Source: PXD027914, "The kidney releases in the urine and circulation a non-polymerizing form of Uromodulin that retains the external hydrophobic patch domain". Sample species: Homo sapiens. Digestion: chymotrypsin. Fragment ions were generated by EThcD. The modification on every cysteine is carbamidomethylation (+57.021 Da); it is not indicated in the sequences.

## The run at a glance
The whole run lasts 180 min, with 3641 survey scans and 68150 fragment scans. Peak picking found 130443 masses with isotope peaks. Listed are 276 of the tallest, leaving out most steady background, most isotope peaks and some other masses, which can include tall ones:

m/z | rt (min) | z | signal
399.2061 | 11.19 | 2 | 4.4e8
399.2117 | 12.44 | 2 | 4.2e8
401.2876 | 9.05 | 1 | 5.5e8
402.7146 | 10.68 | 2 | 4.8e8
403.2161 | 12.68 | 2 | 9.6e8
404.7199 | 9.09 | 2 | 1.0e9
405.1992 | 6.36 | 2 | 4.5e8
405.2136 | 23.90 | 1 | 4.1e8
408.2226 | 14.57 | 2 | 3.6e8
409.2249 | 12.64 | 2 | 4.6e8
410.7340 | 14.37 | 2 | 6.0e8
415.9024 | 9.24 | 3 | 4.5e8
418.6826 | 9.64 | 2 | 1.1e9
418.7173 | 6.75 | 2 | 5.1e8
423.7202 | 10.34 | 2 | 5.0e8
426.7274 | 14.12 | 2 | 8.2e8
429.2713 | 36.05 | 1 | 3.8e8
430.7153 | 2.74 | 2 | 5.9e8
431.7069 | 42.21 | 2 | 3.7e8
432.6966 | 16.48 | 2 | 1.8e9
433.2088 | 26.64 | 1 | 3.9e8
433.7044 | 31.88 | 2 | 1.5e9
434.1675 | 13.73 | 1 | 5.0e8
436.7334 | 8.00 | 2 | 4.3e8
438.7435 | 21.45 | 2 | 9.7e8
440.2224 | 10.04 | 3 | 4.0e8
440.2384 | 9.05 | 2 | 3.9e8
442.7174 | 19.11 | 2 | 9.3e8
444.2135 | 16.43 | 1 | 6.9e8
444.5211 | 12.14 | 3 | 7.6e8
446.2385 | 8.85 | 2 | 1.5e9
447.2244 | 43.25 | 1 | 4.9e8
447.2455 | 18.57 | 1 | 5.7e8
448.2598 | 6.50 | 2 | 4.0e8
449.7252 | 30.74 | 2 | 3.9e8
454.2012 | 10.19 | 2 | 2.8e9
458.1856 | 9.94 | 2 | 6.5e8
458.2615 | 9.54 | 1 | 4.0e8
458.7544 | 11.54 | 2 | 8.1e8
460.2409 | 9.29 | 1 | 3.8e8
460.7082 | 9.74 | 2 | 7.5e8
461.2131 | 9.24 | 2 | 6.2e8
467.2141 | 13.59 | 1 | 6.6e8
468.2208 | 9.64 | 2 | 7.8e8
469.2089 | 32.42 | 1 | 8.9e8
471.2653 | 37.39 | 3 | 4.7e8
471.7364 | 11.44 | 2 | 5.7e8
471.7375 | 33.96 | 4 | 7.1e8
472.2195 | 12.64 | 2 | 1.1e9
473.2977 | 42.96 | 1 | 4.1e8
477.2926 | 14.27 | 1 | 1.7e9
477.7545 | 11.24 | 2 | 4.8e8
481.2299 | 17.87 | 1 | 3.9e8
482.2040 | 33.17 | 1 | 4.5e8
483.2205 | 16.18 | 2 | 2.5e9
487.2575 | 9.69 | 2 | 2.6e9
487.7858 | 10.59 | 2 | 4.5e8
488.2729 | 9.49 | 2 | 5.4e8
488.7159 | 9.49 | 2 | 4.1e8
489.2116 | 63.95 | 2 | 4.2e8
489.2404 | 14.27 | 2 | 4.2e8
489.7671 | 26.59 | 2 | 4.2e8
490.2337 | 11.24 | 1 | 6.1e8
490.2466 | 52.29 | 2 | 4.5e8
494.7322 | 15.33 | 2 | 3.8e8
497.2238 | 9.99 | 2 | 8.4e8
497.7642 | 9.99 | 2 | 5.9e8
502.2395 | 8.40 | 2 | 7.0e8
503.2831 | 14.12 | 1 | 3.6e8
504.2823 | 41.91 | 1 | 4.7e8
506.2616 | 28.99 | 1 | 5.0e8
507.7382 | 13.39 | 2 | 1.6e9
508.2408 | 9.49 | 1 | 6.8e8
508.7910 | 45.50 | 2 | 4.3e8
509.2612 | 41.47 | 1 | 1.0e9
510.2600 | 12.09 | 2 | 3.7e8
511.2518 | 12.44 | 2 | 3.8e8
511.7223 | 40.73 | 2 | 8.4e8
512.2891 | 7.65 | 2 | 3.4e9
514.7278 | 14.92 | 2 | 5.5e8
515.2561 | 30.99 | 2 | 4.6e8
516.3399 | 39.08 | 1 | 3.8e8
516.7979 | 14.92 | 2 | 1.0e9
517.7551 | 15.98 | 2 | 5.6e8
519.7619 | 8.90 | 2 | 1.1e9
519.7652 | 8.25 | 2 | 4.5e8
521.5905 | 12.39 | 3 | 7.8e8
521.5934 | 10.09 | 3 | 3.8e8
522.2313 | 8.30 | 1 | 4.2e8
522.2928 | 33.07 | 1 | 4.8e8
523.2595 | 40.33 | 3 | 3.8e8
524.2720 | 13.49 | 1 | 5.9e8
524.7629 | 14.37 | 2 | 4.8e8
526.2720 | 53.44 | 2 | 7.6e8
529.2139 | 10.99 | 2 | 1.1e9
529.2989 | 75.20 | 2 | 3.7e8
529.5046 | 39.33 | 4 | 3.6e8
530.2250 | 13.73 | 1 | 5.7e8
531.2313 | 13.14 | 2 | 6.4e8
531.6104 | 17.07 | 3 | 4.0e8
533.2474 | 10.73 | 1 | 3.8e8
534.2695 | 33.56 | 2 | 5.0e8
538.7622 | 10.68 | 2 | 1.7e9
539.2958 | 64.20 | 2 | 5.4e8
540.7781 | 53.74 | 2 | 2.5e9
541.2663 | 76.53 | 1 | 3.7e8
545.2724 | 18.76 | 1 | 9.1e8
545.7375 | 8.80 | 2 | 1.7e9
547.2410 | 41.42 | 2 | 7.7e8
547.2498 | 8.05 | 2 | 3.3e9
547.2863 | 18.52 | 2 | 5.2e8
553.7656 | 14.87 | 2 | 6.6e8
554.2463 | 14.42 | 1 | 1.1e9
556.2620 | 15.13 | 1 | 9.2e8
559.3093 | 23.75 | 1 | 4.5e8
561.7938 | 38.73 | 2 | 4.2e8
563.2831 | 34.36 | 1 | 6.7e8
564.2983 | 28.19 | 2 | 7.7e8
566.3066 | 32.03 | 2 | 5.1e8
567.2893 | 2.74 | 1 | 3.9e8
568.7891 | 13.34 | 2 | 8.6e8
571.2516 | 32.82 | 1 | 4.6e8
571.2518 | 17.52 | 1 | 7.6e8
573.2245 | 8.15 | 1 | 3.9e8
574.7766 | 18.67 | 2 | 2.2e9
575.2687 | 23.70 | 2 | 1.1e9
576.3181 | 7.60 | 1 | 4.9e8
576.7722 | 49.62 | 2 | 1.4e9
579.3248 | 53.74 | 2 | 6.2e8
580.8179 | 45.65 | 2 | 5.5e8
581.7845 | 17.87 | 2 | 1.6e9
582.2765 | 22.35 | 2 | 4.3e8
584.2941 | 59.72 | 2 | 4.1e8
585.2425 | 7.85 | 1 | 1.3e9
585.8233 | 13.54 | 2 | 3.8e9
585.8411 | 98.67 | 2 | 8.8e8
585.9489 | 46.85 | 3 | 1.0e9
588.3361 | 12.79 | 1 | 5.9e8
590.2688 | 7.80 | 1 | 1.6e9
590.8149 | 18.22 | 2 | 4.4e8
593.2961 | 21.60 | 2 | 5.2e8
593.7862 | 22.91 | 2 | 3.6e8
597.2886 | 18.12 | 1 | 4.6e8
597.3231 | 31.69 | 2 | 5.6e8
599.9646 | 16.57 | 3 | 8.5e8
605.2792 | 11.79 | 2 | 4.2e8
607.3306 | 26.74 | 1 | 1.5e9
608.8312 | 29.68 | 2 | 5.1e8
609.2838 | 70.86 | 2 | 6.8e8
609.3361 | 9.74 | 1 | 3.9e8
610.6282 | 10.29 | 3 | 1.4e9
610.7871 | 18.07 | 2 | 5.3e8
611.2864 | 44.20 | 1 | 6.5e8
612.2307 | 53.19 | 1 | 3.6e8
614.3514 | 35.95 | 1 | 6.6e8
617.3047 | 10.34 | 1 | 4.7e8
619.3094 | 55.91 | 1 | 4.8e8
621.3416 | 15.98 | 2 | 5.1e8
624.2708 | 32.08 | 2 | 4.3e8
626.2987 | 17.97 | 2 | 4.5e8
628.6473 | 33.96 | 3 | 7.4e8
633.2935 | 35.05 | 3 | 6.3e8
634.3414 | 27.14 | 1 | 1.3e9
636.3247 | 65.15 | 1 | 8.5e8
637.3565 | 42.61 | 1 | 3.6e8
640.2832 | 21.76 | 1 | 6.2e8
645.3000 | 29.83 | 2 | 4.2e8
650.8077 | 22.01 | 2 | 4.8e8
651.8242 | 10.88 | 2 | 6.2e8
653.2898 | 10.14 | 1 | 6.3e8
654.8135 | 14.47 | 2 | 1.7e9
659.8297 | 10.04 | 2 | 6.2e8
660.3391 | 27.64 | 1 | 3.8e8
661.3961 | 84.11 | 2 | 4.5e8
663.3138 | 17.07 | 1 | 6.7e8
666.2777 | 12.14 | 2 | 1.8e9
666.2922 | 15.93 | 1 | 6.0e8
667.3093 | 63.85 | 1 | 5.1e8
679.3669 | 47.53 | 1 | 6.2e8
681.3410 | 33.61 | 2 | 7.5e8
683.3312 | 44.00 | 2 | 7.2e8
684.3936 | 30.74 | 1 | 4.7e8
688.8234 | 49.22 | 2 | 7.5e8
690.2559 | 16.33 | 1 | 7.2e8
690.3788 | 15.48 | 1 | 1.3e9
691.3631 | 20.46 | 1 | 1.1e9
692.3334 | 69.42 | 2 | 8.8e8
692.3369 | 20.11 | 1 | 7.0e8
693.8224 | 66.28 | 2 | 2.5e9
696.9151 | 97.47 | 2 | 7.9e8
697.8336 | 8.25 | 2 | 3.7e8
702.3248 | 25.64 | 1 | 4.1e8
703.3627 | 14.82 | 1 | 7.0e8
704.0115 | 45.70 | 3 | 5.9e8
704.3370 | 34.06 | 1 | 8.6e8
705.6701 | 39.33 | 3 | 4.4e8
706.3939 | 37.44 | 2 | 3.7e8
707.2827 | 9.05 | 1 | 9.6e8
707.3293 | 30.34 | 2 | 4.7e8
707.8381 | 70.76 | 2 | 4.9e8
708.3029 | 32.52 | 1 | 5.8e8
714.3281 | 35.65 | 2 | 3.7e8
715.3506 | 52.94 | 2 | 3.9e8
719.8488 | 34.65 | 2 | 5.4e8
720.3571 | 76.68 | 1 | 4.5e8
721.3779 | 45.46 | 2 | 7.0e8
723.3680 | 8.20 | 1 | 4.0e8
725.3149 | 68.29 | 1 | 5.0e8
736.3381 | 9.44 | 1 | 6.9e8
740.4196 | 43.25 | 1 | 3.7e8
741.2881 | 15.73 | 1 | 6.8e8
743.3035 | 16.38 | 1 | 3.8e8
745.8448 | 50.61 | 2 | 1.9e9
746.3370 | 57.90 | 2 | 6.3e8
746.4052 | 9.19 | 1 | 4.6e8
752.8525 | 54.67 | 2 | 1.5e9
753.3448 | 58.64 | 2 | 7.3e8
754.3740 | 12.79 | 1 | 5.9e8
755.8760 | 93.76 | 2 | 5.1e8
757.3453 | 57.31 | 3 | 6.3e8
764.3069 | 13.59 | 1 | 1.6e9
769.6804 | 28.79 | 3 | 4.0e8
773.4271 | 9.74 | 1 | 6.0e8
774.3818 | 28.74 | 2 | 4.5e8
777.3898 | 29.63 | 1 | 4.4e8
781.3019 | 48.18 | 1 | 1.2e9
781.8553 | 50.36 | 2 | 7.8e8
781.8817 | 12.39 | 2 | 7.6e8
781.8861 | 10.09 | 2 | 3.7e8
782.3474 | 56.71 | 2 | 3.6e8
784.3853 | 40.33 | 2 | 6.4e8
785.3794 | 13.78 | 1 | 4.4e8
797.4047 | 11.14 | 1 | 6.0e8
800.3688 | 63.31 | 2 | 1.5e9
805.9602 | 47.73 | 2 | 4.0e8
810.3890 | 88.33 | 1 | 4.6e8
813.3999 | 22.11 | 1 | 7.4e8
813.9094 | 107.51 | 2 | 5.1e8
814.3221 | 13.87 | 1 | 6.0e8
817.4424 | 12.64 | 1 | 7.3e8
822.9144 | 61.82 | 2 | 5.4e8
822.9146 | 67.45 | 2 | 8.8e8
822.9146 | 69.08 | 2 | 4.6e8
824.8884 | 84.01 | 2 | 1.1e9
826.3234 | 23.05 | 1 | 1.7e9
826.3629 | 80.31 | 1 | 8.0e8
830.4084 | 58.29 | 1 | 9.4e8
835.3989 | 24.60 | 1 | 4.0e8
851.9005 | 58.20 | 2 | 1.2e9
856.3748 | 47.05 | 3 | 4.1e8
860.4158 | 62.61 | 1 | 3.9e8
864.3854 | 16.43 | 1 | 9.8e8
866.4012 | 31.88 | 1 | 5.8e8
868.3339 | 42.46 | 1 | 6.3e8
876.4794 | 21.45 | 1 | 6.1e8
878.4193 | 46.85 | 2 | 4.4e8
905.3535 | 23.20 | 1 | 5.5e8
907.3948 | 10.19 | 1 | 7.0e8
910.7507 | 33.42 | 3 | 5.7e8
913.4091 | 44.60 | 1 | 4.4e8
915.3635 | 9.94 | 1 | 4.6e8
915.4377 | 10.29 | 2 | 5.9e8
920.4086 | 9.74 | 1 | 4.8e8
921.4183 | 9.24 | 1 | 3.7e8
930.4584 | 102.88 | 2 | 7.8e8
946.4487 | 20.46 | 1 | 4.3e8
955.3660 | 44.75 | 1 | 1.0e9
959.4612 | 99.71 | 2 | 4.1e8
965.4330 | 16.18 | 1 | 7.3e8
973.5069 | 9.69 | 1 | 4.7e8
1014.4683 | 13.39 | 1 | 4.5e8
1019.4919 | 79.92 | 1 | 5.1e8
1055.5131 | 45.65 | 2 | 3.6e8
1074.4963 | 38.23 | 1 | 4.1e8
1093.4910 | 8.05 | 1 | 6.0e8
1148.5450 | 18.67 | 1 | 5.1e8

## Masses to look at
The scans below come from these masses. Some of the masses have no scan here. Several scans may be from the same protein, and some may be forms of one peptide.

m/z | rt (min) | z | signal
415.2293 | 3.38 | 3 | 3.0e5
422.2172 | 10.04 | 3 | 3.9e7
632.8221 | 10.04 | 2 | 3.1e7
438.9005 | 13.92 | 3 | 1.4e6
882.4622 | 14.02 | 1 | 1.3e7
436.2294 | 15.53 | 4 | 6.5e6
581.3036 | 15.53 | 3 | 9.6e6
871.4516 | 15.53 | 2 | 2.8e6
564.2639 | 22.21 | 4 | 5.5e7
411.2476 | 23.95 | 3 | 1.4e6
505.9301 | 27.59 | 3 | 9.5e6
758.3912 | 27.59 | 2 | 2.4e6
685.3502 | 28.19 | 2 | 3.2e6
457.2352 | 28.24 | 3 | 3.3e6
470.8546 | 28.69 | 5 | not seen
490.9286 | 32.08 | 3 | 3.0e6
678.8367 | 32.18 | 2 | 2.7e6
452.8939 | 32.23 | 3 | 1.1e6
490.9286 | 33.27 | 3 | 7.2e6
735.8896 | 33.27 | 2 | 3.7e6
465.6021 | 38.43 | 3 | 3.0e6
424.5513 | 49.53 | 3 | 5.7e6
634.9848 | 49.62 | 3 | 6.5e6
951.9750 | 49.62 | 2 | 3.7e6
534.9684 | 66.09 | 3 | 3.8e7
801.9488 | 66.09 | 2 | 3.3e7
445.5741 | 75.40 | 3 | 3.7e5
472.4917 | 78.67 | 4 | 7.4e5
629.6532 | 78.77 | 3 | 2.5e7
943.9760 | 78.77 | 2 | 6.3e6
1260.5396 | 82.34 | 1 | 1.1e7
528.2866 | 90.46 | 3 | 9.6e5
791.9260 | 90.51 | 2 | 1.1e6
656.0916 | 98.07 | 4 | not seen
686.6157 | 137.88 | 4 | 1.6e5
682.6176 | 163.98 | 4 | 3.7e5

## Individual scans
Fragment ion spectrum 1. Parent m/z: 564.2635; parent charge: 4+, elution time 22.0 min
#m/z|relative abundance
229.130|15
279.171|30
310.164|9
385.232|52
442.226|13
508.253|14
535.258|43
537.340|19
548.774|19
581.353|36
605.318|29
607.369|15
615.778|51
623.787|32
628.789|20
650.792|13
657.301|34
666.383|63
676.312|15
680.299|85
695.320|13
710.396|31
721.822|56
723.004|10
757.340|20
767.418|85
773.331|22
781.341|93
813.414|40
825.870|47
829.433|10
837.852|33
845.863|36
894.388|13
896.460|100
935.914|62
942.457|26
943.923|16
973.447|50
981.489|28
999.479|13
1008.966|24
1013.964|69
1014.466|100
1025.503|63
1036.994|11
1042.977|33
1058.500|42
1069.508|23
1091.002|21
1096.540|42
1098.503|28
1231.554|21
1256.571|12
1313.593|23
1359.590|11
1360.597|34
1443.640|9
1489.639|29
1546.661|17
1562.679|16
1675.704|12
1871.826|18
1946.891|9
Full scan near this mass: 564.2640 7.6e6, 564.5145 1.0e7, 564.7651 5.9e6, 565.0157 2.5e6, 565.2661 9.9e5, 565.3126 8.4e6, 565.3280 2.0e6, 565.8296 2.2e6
ID: none found

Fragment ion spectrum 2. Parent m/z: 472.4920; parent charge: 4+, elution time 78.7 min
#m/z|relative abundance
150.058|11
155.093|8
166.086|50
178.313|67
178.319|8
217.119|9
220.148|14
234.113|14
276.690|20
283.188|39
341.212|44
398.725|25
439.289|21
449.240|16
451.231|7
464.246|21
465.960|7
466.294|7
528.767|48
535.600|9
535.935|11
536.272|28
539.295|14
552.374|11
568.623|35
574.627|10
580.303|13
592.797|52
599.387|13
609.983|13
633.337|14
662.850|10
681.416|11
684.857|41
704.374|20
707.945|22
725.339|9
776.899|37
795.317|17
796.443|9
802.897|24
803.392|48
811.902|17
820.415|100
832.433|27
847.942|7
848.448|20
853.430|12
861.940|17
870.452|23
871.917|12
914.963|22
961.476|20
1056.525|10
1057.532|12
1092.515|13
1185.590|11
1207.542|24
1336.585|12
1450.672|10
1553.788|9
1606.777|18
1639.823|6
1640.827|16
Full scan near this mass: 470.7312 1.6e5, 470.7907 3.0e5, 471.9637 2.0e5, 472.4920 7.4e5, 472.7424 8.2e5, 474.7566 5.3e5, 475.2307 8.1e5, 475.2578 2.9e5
ID: KHRLEDMEQALSPSVF 99%
Annotated peaks:
y1	166.086
c3²⁺	220.148
c4²⁺	276.690
c2	283.188
c5²⁺	341.212
c6²⁺	398.725
c3	439.289
y4	449.240
b11³⁺	451.231
c7²⁺	464.246
c8²⁺	528.767
y5	536.272
c4	552.374
b15³⁺	574.627
c15³⁺	580.303
c9²⁺	592.797
z6	633.337
c5	681.416
c11²⁺	684.857
z7	704.374
c13²⁺	776.899
c6	796.443
b14-H2O²⁺	802.897
z14²⁺	803.392
b14²⁺	811.902
c14²⁺	820.415
z8	832.433
y8	848.448
z15²⁺	871.917
z9	961.476
c8	1056.525
c8+i	1057.532
z10	1092.515
z11	1207.542
z12	1336.585
z13+H	1450.672
z14+H	1606.777
c14	1639.823

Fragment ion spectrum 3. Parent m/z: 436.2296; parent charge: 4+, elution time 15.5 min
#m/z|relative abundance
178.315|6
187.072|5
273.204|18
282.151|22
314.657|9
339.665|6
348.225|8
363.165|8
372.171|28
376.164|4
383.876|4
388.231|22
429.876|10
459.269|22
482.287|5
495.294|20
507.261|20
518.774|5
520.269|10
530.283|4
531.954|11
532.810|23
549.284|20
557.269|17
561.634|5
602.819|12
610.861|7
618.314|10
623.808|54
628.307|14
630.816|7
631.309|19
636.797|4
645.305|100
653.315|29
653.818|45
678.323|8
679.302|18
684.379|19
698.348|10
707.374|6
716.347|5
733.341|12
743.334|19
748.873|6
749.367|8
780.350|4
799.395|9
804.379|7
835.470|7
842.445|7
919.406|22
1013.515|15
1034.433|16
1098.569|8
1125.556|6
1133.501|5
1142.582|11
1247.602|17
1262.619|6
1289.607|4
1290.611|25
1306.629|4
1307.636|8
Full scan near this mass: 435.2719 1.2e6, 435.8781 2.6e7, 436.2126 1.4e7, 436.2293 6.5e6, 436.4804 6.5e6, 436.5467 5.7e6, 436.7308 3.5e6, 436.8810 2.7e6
ID: KTTFDPKKTRM[Oxidation]EPF 99%
Annotated peaks:
c3	348.225
z3	376.164
y9³⁺	383.876
c8²⁺	482.287
c4	495.294
z8²⁺	518.774
c13³⁺	531.954
c9²⁺	532.810
c10²⁺	610.861
z5	679.302
c11²⁺	684.379
z11²⁺	698.348
c6	707.374
z12²⁺	748.873
z6	780.350
z13²⁺	799.395
c7	835.470
y10-NH3	1247.602

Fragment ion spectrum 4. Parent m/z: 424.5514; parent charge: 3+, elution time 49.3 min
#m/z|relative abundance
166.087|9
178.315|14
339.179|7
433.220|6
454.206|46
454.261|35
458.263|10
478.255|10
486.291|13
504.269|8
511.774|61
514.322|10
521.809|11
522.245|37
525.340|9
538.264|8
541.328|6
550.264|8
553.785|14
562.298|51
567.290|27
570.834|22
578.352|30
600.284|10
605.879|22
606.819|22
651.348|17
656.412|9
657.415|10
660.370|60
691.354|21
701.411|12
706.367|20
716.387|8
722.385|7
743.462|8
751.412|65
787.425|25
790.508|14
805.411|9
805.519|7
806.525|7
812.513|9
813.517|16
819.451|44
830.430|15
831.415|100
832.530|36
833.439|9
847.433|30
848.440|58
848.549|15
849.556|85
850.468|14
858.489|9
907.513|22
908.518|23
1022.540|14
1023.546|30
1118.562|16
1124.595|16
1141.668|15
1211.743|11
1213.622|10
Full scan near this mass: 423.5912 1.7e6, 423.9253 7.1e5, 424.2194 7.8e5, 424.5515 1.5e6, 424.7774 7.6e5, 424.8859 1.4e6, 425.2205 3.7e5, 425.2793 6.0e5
ID: HSPDLAIRDTF 99%
Annotated peaks:
y1	166.087
c3	339.179
c4	454.206
c8²⁺	454.261
c9²⁺	511.774
z4	522.245
y4	538.264
b5	550.264
b10²⁺	553.785
c10²⁺	562.298
c5	567.290
y5	651.348
z6	706.367
y6	722.385
c7	751.412
z7	819.451
c8	907.513
c8+i	908.518
c9	1022.540
z10	1118.562

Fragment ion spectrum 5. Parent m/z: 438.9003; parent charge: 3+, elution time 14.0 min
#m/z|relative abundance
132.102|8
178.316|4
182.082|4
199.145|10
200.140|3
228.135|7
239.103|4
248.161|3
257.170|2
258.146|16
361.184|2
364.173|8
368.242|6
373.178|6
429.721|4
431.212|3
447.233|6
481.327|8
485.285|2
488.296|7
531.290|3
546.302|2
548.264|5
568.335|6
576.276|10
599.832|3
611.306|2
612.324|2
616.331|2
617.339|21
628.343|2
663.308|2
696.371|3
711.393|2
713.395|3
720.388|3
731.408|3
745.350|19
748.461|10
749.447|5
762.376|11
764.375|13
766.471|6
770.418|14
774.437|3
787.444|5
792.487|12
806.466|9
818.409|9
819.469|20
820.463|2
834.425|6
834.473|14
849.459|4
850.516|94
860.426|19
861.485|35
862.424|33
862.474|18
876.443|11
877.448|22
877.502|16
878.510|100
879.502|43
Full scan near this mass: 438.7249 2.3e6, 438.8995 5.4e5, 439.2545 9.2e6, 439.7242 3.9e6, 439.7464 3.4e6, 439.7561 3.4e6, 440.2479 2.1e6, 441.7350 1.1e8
ID: DRIAHTKETML 60%
Annotated peaks:
y1	132.102
c6	711.393

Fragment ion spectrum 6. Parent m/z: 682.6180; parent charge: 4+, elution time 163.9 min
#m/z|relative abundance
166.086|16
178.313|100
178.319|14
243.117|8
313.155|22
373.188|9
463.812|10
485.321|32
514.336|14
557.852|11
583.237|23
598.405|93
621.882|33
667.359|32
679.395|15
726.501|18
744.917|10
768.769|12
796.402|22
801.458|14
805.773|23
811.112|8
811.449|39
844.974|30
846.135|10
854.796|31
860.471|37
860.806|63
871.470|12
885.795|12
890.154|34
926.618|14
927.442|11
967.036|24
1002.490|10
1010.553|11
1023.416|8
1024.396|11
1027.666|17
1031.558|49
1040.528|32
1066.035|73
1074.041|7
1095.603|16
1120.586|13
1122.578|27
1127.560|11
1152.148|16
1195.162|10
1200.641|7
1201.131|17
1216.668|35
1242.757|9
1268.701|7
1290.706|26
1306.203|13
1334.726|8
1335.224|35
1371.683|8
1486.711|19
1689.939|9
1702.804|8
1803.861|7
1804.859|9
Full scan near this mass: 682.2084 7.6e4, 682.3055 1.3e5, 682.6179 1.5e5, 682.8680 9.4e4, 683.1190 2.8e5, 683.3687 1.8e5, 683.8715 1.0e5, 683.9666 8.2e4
ID: TLPRIKVTTSQDMLSIMEKLEFF 99%
Annotated peaks:
y1	166.086
y2	313.155
c8²⁺	463.812
c4	485.321
c9²⁺	514.336
c10²⁺	557.852
c5	598.405
c11²⁺	621.882
z5	667.359
c12²⁺	679.395
c6	726.501
c13²⁺	744.917
z6	796.402
c14²⁺	801.458
b21³⁺	805.773
c21³⁺	811.449
c15²⁺	844.974
b22³⁺	854.796
c22³⁺	860.471
c22³⁺+i	860.806
c8	926.618
z7	927.442
c17²⁺	967.036
c9	1027.666
c18²⁺	1031.558
z8	1040.528
z18²⁺	1066.035
y18²⁺	1074.041
c19²⁺	1095.603
z19²⁺	1122.578
z9	1127.560
c20²⁺	1152.148
c21²⁺	1216.668
c11	1242.757
z11	1371.683
z12	1486.711
z14+H	1702.804
z15+H	1803.861
z15+H+i	1804.859

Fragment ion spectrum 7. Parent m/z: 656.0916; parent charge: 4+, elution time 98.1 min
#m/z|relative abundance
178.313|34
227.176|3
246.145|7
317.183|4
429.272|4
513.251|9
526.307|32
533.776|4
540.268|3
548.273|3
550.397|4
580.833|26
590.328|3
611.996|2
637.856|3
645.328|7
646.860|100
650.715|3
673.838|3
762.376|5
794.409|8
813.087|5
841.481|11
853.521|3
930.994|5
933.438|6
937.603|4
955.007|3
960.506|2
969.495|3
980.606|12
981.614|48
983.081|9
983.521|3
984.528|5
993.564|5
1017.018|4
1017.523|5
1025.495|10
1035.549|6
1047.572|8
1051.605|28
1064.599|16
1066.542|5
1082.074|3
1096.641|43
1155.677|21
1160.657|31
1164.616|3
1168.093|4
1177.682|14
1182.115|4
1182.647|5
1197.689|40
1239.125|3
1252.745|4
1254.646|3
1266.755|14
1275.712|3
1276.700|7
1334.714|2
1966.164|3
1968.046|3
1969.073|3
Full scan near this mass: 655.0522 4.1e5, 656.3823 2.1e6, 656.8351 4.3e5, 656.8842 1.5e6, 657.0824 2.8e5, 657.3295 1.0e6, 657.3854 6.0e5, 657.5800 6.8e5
ID: KDSNKDGNGDLKGIQDKLDYITAL 90%
Annotated peaks:
c5	590.328
y11-H2O²⁺	637.856
c12²⁺	645.328
y11²⁺	646.860
c13²⁺	673.838
c7	762.376
c15²⁺	794.409
z17²⁺	930.994
c9	933.438
b18-H2O²⁺	955.007
z19²⁺	1017.018
z19²⁺+i	1017.523
z9	1035.549
z10+H	1164.616
c21²⁺	1168.093
z23²⁺	1239.125
z11	1276.700
z12+H	1334.714

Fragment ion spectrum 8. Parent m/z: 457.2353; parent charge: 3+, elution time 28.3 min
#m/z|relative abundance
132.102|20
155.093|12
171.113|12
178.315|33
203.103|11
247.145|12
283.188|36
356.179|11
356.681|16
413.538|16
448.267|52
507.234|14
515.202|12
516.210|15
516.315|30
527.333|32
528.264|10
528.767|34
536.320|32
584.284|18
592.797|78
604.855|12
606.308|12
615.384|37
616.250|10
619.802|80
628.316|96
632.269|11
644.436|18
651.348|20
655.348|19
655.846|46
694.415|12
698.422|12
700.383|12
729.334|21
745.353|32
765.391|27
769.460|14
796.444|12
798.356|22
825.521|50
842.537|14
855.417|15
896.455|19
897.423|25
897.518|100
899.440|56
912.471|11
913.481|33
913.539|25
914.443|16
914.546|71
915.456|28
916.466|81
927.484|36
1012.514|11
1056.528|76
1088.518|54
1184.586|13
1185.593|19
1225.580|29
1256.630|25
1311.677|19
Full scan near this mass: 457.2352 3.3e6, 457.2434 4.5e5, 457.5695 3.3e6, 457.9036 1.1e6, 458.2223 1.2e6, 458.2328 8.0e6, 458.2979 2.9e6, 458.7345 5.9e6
Relative to scan 2, the neutral mass is about 517.25 Da lighter. The peaks in common include that scan's c2, c6, c8, c8²⁺ and c9²⁺.
ID: KHRLEDMEQAL 99%
Annotated peaks:
y1	132.102
c2	283.188
c8²⁺	528.767
b9²⁺	584.284
c9²⁺	592.797
b10²⁺	619.802
c10²⁺	628.316
c6	796.444
c7	927.484
c8	1056.528
z9	1088.518
c9	1184.586
c9+i	1185.593
z10	1225.580

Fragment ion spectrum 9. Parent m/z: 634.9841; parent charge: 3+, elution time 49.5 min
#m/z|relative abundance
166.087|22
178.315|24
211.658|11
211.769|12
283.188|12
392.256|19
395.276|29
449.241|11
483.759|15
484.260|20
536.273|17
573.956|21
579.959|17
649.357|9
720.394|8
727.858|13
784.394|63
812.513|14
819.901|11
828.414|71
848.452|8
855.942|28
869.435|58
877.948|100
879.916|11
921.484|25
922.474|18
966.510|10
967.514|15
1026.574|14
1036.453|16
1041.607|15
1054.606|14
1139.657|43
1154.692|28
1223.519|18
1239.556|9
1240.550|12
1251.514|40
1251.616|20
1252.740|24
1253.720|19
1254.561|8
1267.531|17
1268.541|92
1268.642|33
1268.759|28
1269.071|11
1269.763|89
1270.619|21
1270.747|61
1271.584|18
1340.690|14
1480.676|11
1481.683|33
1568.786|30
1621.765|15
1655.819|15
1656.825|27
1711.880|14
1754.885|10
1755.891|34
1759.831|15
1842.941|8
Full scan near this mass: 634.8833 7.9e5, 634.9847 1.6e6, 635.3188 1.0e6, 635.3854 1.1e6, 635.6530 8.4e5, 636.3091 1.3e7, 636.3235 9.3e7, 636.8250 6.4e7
Against scan 2, the neutral mass is about 15.99 Da heavier. Shared peaks include scan 2's c2, y1, y4, y5 and y8. Moved by the same mass, divided by the ion's charge: scan 2's b14²⁺ to 819.901, c14 to 1655.819, c14²⁺ to 828.414, z15²⁺ to 879.916.
ID: KHRLEDM[Oxidation]EQALSPSVF 99%
Annotated peaks:
y1	166.087
c2	283.188
y4	449.241
y5	536.273
y6	649.357
y7	720.394
b12²⁺	727.858
b14²⁺	819.901
c14²⁺	828.414
y8	848.452
b15²⁺	869.435
c15²⁺	877.948
z15²⁺	879.916
y11	1239.556
y11+i	1240.550
c10-H	1270.619
y13	1481.683
c13	1568.786
z14	1621.765
c14	1655.819
c14+i	1656.825
c15	1754.885
z15+H	1759.831

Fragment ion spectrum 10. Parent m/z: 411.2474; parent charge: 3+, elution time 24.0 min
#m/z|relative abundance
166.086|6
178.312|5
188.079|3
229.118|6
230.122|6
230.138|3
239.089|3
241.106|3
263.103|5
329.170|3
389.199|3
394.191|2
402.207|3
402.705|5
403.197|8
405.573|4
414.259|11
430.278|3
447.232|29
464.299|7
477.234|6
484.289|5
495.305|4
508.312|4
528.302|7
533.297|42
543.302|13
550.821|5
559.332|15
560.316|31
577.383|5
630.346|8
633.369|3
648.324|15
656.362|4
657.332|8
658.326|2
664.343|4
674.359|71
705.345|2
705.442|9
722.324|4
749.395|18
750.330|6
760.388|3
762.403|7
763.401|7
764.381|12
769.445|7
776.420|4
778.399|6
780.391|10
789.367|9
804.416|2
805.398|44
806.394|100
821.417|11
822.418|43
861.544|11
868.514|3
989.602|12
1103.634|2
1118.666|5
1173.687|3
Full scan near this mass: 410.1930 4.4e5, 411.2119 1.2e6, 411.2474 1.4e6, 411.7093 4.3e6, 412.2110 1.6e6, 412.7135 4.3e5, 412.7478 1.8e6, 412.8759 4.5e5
ID: LHPVLQRQQL 90%
Annotated peaks:
prec-NH3³⁺	405.573
c4	464.299
c8²⁺	495.305
z4	528.302
b9²⁺	550.821
c9²⁺	559.332
c5	577.383
z5	656.362
c6	705.442
z6	769.445
c7	861.544
z7	868.514
c8	989.602
z9+H	1103.634

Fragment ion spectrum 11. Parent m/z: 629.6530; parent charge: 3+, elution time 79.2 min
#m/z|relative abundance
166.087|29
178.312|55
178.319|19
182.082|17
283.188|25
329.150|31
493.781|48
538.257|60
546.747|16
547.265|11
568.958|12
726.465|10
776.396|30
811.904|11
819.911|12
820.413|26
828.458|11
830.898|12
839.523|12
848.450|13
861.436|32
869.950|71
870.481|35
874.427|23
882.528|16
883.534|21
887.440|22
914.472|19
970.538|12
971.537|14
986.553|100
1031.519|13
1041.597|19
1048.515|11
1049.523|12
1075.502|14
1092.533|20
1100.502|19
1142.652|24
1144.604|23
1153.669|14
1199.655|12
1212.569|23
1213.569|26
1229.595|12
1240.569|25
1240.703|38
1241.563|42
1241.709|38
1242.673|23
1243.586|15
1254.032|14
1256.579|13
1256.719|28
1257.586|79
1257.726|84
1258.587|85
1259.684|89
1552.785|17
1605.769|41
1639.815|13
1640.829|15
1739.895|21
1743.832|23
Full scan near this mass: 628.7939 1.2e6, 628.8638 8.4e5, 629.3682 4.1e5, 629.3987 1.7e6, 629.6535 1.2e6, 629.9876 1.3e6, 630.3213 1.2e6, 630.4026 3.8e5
Same neutral mass as scan 2, in a different charge state and at about the same time. The peaks in common include scan 2's b14²⁺, c2, c14, c14²⁺, y1 and y8.
ID: KHRLEDMEQALSPSVF 90%
Annotated peaks:
y1	166.087
c2	283.188
b14²⁺	811.904
c14²⁺	820.413
y8	848.450
b15²⁺	861.436
c15²⁺	869.950
c13	1552.785
z14	1605.769
c14	1639.815
c14+i	1640.829
z15+H	1743.832

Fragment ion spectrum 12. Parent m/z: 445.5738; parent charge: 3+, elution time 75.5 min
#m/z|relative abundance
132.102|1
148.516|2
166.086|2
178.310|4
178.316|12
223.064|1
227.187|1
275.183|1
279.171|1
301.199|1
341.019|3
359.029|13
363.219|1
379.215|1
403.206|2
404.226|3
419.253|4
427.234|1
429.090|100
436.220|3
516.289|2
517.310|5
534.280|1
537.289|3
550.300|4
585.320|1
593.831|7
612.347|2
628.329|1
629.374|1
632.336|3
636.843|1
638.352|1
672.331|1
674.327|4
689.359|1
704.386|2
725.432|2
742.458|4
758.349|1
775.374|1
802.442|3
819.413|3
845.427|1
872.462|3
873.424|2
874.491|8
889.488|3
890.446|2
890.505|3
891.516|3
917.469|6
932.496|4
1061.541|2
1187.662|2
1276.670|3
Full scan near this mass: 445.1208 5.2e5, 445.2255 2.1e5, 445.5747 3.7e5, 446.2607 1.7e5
ID: TRELDGIDRIF 99%
Annotated peaks:
y1	166.086
c2	275.183
y2	279.171
c3	404.226
z3	419.253
c4	517.310
z4	534.280
c9²⁺	537.289
y4	550.300
b10²⁺	585.320
c10²⁺	593.831
c5	632.336
b6	672.331
c6	689.359
z6	704.386
c7	802.442
z7	819.413
c8	917.469
z8	932.496
z9	1061.541

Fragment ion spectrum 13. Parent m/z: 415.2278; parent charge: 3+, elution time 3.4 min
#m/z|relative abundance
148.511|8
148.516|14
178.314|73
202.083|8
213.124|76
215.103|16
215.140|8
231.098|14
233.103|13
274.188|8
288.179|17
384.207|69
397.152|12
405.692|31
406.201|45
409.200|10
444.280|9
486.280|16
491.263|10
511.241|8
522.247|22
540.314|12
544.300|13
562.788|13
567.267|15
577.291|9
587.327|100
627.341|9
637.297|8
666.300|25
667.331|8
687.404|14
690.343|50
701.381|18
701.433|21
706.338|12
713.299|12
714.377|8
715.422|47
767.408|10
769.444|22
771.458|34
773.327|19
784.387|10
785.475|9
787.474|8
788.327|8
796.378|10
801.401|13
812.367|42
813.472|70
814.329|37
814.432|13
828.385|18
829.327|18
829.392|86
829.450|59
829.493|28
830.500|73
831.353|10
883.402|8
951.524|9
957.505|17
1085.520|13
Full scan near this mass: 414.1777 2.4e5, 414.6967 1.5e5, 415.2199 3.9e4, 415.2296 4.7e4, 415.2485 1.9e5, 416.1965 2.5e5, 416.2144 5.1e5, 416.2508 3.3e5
ID: RNRQEHLKY 85%
Annotated peaks:
c2	288.179
c3	444.280
c8²⁺	540.314
z4	544.300
b5-NH3	667.331
c5	701.381
z6	801.401
c7	951.524
z7	957.505

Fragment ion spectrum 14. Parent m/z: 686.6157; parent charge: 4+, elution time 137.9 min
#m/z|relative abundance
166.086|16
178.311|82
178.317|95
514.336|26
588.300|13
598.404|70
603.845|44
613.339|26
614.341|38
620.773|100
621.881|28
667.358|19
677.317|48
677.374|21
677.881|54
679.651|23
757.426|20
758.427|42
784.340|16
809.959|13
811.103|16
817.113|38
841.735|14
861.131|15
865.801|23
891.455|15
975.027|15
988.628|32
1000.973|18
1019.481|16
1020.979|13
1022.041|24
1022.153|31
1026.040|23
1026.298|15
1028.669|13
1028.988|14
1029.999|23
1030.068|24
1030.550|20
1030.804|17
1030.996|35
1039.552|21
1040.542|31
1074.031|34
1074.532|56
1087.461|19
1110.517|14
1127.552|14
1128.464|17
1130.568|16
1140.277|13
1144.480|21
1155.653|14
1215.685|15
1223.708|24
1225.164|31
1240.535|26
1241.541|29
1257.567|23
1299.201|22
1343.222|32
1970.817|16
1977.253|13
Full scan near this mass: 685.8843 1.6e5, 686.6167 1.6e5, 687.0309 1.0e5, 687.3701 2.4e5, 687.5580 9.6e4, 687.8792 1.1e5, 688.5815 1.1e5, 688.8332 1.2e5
Against scan 6, the neutral mass is about 15.99 Da heavier. The peaks in common include that scan's c5, c9²⁺, c11²⁺, y1, z5 and z9. Shifted by that mass, divided by the ion's charge: scan 6's b21³⁺ to 811.103, c17²⁺ to 975.027, c18²⁺ to 1039.552, c22³⁺ to 865.801, z18²⁺ to 1074.031.
ID: TLPRIKVTTSQDM[Oxidation]LSIMEKLEFF 85%
Annotated peaks:
y1	166.086
c9²⁺	514.336
c5	598.404
c11²⁺	621.881
z5	667.358
b21³⁺	811.103
c22³⁺	865.801
c17²⁺	975.027
b18-H2O²⁺	1022.041
c18²⁺	1039.552
z18²⁺	1074.031
z18²⁺+i	1074.532
z9	1127.552
z19²⁺	1130.568

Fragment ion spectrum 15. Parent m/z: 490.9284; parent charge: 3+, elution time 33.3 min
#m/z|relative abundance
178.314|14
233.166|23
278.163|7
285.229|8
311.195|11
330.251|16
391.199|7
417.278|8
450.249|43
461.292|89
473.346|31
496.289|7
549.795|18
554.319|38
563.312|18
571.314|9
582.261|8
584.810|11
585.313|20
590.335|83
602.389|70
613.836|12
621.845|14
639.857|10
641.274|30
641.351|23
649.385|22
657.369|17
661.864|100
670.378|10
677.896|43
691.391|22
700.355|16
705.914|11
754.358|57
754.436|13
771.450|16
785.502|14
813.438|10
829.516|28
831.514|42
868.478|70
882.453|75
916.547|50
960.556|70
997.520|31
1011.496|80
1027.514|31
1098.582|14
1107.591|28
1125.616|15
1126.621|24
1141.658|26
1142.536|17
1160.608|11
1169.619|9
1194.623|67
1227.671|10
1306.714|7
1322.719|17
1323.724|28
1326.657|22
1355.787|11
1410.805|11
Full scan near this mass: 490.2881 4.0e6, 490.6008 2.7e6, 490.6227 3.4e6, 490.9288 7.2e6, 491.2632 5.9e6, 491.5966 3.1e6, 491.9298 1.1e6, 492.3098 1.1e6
ID: KAIMEKLEM[Oxidation]SKF 99%
Annotated peaks:
z2	278.163
a3	285.229
c3	330.251
c4	461.292
c5	590.335
z5	641.274
c11²⁺	661.864
z6	754.358
c7	831.514
z7	882.453
c8	960.556
z8	1011.496
y8	1027.514
c9	1107.591
z9	1142.536
c10	1194.623
c11	1322.719
z11	1326.657

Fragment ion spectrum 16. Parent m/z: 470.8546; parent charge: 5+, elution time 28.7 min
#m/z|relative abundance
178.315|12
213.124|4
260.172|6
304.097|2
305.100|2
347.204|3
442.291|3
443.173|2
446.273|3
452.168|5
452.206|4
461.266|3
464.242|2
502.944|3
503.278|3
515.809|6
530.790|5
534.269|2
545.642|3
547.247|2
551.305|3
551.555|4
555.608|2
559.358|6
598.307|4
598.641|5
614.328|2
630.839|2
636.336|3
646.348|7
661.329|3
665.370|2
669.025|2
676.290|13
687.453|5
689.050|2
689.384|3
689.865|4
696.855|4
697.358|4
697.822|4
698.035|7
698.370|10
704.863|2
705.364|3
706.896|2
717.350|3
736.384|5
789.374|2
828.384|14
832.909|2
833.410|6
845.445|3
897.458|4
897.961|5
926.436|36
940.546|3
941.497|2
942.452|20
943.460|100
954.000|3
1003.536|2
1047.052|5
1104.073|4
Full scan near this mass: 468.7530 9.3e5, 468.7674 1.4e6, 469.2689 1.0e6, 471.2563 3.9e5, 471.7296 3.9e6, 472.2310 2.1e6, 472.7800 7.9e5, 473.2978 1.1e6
ID: KNSVIKVPM[Oxidation]M[Oxidation]NSKKYPVAHF 99%
Annotated peaks:
c2	260.172
c3	347.204
c8²⁺	442.291
c4	446.273
c13³⁺	502.944
c13³⁺+i	503.278
c9²⁺	515.809
z9²⁺	530.790
c14³⁺	545.642
z14³⁺	555.608
c5	559.358
z15³⁺	598.307
z15³⁺+i	598.641
c11²⁺	646.348
z11²⁺	661.329
c17³⁺	665.370
z17³⁺	669.025
c6	687.453
c18³⁺	689.050
c18³⁺+i	689.384
c12²⁺	689.865
z18³⁺	698.035
z18³⁺+i	698.370
z6	717.350
z14²⁺	832.909
z7	845.445

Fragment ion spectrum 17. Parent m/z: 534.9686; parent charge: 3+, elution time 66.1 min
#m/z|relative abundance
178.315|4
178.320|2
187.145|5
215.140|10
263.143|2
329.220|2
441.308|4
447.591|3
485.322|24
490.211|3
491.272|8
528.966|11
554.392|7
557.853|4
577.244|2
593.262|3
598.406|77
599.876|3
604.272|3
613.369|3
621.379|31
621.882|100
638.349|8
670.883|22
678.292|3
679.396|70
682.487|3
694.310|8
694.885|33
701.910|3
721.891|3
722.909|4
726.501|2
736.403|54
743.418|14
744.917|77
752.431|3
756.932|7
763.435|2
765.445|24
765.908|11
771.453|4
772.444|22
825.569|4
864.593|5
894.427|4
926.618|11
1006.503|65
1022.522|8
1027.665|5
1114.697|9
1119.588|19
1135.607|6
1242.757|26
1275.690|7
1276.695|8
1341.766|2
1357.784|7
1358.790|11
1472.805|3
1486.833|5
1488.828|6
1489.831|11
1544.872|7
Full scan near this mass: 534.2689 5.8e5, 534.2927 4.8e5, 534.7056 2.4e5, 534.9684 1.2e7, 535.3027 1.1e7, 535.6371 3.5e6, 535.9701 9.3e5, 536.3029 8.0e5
Relative to scan 6, this peptide measures about 1124.56 Da lighter. The peaks in common include scan 6's c6, c8, c9, c10²⁺, c11, c11²⁺, c12²⁺ and c13²⁺.
ID: TLPRIKVTTSQDML 99%
Annotated peaks:
a2	187.145
b2	215.140
y2	263.143
c3	329.220
c4	485.322
z4	490.211
prec-H2O³⁺	528.966
c10²⁺	557.853
z5	577.244
y5	593.262
c5	598.406
b11²⁺	613.369
c11²⁺	621.882
z11²⁺	638.349
b12²⁺	670.883
z6	678.292
c12²⁺	679.396
y6	694.310
y12²⁺	694.885
c6	726.501
b13²⁺	736.403
z13²⁺	743.418
c13²⁺	744.917
c7	825.569
y8	894.427
c8	926.618
z9	1006.503
y9	1022.522
c9	1027.665
c10	1114.697
z10	1119.588
y10	1135.607
c11	1242.757
z11	1275.690
z11+H	1276.695
c12	1357.784
c12+i	1358.790
z13+H	1486.833
c13	1488.828

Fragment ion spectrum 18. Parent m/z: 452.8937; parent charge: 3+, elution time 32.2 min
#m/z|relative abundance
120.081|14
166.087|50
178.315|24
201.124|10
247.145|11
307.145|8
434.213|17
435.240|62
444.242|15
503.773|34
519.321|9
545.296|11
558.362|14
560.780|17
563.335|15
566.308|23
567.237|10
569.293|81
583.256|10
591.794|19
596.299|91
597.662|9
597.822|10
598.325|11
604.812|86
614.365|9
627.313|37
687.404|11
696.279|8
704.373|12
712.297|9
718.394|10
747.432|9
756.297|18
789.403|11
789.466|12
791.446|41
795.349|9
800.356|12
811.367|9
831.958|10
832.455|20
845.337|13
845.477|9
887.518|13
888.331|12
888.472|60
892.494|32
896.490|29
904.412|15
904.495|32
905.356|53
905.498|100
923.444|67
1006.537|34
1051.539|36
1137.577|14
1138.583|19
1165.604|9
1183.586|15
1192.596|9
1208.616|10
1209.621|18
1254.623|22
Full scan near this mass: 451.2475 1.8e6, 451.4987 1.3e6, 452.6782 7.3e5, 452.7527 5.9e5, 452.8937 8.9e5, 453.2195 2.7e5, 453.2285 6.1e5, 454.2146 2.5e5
ID: SAMKKVETNMAF 99%
Annotated peaks:
F immonium	120.081
y1	166.087
c3	307.145
c4	435.240
c9²⁺	503.773
b10²⁺	560.780
c5	563.335
z5	567.237
c10²⁺	569.293
y5	583.256
z10²⁺	591.794
b11²⁺	596.299
c11²⁺	604.812
z11²⁺	627.313
z6	696.279
y6	712.297
c7	791.446
z7	795.349
y7	811.367
c8	892.494
z8	923.444
c9	1006.537
z9	1051.539
c10	1137.577
c10+i	1138.583
z10+H	1183.586
c11	1208.616
z11+H	1254.623

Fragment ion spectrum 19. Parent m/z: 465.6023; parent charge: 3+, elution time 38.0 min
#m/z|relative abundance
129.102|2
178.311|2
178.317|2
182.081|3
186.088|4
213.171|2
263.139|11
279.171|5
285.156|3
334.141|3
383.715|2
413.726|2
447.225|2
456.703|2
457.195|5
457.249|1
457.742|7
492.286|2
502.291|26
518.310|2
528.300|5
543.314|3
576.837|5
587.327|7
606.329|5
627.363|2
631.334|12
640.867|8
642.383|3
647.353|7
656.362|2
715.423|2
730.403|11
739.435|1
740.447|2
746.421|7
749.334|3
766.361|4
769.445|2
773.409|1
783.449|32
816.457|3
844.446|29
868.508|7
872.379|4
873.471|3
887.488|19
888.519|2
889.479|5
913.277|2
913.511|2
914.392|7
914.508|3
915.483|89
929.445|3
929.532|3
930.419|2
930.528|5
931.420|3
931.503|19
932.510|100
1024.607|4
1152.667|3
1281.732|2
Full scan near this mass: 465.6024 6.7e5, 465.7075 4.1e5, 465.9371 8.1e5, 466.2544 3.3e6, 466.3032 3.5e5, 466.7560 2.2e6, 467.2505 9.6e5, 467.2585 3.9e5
Compared with scan 10, the neutral mass is about 163.06 Da heavier. The peaks in common include scan 10's z5 and z6. Shifted by that mass: that scan's c4 to 627.363 (c5 here), c5 to 740.447 (c6 here), c6 to 868.508 (c7 here), c7 to 1024.607 (c8 here), c8 to 1152.667 (c9 here).
ID: YLHPVLQRQQL 90%
Annotated peaks:
c9²⁺	576.837
c5	627.363
c10²⁺	640.867
z5	656.362
c6-H	739.435
c6	740.447
z6	769.445
c7	868.508
c8	1024.607
c9	1152.667

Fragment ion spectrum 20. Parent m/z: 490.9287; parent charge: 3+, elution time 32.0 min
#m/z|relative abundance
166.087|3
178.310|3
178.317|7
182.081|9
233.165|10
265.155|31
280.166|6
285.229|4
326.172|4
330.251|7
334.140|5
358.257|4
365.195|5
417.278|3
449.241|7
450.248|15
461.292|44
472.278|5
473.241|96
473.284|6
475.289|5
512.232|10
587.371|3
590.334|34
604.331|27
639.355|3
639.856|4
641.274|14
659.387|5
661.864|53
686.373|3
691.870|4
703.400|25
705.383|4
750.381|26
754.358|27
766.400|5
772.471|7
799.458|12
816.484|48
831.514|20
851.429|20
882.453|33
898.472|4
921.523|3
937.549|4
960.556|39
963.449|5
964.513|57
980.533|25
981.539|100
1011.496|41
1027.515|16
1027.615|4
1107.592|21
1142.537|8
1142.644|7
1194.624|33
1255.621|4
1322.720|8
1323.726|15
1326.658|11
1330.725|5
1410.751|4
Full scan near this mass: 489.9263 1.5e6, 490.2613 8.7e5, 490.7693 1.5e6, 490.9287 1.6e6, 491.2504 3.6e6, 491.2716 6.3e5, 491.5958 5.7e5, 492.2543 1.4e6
Same precursor as scan 15. The peaks in common include that scan's c11²⁺, y8, z5, z6, z7, z8, z9 and z11.
ID: KAIMEKLEM[Oxidation]SKF 99%
Annotated peaks:
y1	166.087
a3	285.229
c3	330.251
z3	365.195
c4	461.292
z4	512.232
c5	590.334
z5	641.274
c11²⁺	661.864
z6	754.358
c7	831.514
z7	882.453
y7	898.472
c8	960.556
z8	1011.496
y8	1027.515
c9	1107.592
z9	1142.537
c10	1194.624
z10	1255.621
c11	1322.720
z11	1326.658

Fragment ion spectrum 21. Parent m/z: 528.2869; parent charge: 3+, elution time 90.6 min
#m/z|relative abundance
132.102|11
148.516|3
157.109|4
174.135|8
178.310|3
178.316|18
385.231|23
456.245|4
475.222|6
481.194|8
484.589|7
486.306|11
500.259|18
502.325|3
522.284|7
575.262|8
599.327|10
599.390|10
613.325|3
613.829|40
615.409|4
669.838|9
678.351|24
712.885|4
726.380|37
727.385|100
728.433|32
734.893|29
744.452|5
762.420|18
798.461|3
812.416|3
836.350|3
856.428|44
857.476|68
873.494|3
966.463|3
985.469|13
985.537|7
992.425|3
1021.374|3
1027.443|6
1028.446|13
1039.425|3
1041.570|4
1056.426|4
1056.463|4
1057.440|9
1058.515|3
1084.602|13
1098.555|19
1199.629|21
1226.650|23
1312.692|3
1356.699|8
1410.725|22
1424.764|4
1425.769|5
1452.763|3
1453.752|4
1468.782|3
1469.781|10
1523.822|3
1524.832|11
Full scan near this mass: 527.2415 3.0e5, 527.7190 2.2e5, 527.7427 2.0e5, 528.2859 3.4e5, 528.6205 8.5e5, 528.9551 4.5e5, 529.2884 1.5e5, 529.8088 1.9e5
ID: RNPDVQEEIKEIL 99%
Annotated peaks:
y1	132.102
c1	174.135
c3	385.231
z4	486.306
c4	500.259
y4	502.325
prec-H2O³⁺	522.284
c5	599.327
z5	599.390
c10²⁺	613.829
y5	615.409
b11²⁺	669.838
c11²⁺	678.351
b12²⁺	726.380
c6	727.385
z6	728.433
c12²⁺	734.893
y6	744.452
c7	856.428
z7	857.476
y7	873.494
c8	985.469
z8	985.537
z9	1084.602
c9	1098.555
z10	1199.629
c10	1226.650
y11	1312.692
z12	1410.725
c12	1468.782

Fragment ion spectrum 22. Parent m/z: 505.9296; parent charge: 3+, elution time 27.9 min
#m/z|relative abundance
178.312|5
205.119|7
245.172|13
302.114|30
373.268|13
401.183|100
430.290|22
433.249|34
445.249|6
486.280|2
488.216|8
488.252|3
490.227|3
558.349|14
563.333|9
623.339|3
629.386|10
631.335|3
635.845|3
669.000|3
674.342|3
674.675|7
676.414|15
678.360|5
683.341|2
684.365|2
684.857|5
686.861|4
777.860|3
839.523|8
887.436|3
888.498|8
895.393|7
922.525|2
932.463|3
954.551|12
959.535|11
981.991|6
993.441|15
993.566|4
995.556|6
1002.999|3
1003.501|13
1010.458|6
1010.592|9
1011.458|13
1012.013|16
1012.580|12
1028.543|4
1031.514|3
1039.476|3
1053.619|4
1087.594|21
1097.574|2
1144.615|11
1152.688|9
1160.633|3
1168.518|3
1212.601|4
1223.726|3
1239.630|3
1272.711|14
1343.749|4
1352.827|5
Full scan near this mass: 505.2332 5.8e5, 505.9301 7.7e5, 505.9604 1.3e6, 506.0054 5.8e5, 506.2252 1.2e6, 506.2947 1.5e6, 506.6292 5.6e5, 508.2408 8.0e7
ID: SQPRHISVAMDKF 90%
Annotated peaks:
c4	486.280
c5	623.339
c12²⁺	684.365
c8	922.525
c9	993.566
z9	1031.514
c11	1239.630

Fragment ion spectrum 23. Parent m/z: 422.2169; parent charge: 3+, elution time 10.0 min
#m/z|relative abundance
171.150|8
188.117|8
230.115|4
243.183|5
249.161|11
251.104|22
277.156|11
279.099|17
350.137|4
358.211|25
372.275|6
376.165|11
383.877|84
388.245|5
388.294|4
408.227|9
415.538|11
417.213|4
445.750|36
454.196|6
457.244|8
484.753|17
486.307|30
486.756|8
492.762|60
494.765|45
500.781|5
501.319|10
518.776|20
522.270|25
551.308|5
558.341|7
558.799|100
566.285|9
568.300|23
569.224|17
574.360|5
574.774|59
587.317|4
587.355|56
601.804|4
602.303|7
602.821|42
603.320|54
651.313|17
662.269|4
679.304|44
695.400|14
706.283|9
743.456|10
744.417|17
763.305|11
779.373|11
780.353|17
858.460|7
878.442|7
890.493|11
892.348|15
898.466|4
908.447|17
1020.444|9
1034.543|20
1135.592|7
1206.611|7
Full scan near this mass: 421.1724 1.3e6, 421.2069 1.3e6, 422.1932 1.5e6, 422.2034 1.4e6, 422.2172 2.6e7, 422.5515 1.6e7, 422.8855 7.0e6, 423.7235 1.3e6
Relative to scan 3, this peptide measures about 477.26 Da lighter. The peaks in common include that scan's y9³⁺, z3, z5, z6 and z8²⁺. Moved by the same mass, divided by the ion's charge: that scan's c6 to 230.115 (c2 here), c7 to 358.211 (c3 here), c11²⁺ to 445.750 (c7²⁺ here).
ID: DPKKTRM[Oxidation]EPF 99%
Annotated peaks:
c2	230.115
b5-NH3²⁺	277.156
c3	358.211
z3	376.165
y9³⁺	383.877
c7²⁺	445.750
c4	486.307
z8²⁺	518.776
c9²⁺	558.799
c5	587.355
z5	679.304
c6	743.456
z6	780.353
c7	890.493
z7	908.447
y8-H2O	1034.543

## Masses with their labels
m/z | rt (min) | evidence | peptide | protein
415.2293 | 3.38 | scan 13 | RNRQEHLKY | B4GALT1
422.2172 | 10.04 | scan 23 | DPKKTRM[Oxidation]EPF | SERPING1
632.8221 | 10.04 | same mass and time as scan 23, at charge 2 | DPKKTRM[Oxidation]EPF | SERPING1
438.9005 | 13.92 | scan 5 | DRIAHTKETML (uncertain) | B4GALT1, if the peptide is right
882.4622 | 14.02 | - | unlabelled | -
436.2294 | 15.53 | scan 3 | KTTFDPKKTRM[Oxidation]EPF | SERPING1
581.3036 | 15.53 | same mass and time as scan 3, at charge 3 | KTTFDPKKTRM[Oxidation]EPF | SERPING1
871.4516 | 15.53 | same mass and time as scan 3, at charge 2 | KTTFDPKKTRM[Oxidation]EPF | SERPING1
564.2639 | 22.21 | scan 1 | unlabelled | -
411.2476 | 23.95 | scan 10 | LHPVLQRQQL | B4GALT1
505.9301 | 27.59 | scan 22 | SQPRHISVAMDKF | B4GALT1
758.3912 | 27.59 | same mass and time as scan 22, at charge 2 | SQPRHISVAMDKF | B4GALT1
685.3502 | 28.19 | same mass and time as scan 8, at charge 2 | KHRLEDMEQAL | SERPING1
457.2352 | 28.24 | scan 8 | KHRLEDMEQAL | SERPING1
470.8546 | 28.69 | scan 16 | KNSVIKVPM[Oxidation]M[Oxidation]NSKKYPVAHF | SERPING1
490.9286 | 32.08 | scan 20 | KAIMEKLEM[Oxidation]SKF | SERPING1
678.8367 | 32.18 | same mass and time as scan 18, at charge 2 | SAMKKVETNMAF | SERPING1
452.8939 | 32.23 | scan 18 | SAMKKVETNMAF | SERPING1
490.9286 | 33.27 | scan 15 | KAIMEKLEM[Oxidation]SKF | SERPING1
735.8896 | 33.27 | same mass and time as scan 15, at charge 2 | KAIMEKLEM[Oxidation]SKF | SERPING1
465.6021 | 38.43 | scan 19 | YLHPVLQRQQL | B4GALT1
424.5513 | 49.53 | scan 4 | HSPDLAIRDTF | SERPING1
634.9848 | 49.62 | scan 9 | KHRLEDM[Oxidation]EQALSPSVF | SERPING1
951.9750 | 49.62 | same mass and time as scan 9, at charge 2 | KHRLEDM[Oxidation]EQALSPSVF | SERPING1
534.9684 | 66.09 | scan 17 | TLPRIKVTTSQDML | SERPING1
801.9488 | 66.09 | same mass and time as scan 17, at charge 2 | TLPRIKVTTSQDML | SERPING1
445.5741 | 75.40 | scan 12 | TRELDGIDRIF | SLC3A1
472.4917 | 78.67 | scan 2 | KHRLEDMEQALSPSVF | SERPING1
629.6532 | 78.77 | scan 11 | KHRLEDMEQALSPSVF | SERPING1
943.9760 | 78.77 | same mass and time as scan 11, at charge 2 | KHRLEDMEQALSPSVF | SERPING1
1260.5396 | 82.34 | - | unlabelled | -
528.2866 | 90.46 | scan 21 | RNPDVQEEIKEIL | SLC3A1
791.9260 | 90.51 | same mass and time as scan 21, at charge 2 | RNPDVQEEIKEIL | SLC3A1
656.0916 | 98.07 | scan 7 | KDSNKDGNGDLKGIQDKLDYITAL | SLC3A1
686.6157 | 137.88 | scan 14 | TLPRIKVTTSQDM[Oxidation]LSIMEKLEFF | SERPING1
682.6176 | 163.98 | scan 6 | TLPRIKVTTSQDMLSIMEKLEFF | SERPING1

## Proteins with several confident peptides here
- Scans 2, 3, 4, 6, 8, 9, 11, 14, 15, 16, 17, 18, 20 and 23: 10 peptides of Plasma protease C1 inhibitor (SERPING1, P05155). These scans cover residues 158-169, 226-236, 300-313, 316-335, 364-391 and 397-419 of its 500 residues.
- Scans 7, 12 and 21: 3 peptides of Amino acid transporter heavy chain SLC3A1 (SLC3A1, Q07837). These scans cover residues 132-155, 288-300 and 583-593 of its 685 residues.
- Scans 10, 13, 19 and 22: 4 peptides of Beta-1,4-galactosyltransferase 1 (B4GALT1, P15291). These scans cover residues 185-193, 197-207 and 264-276 of its 398 residues. Scan 5 may belong here too.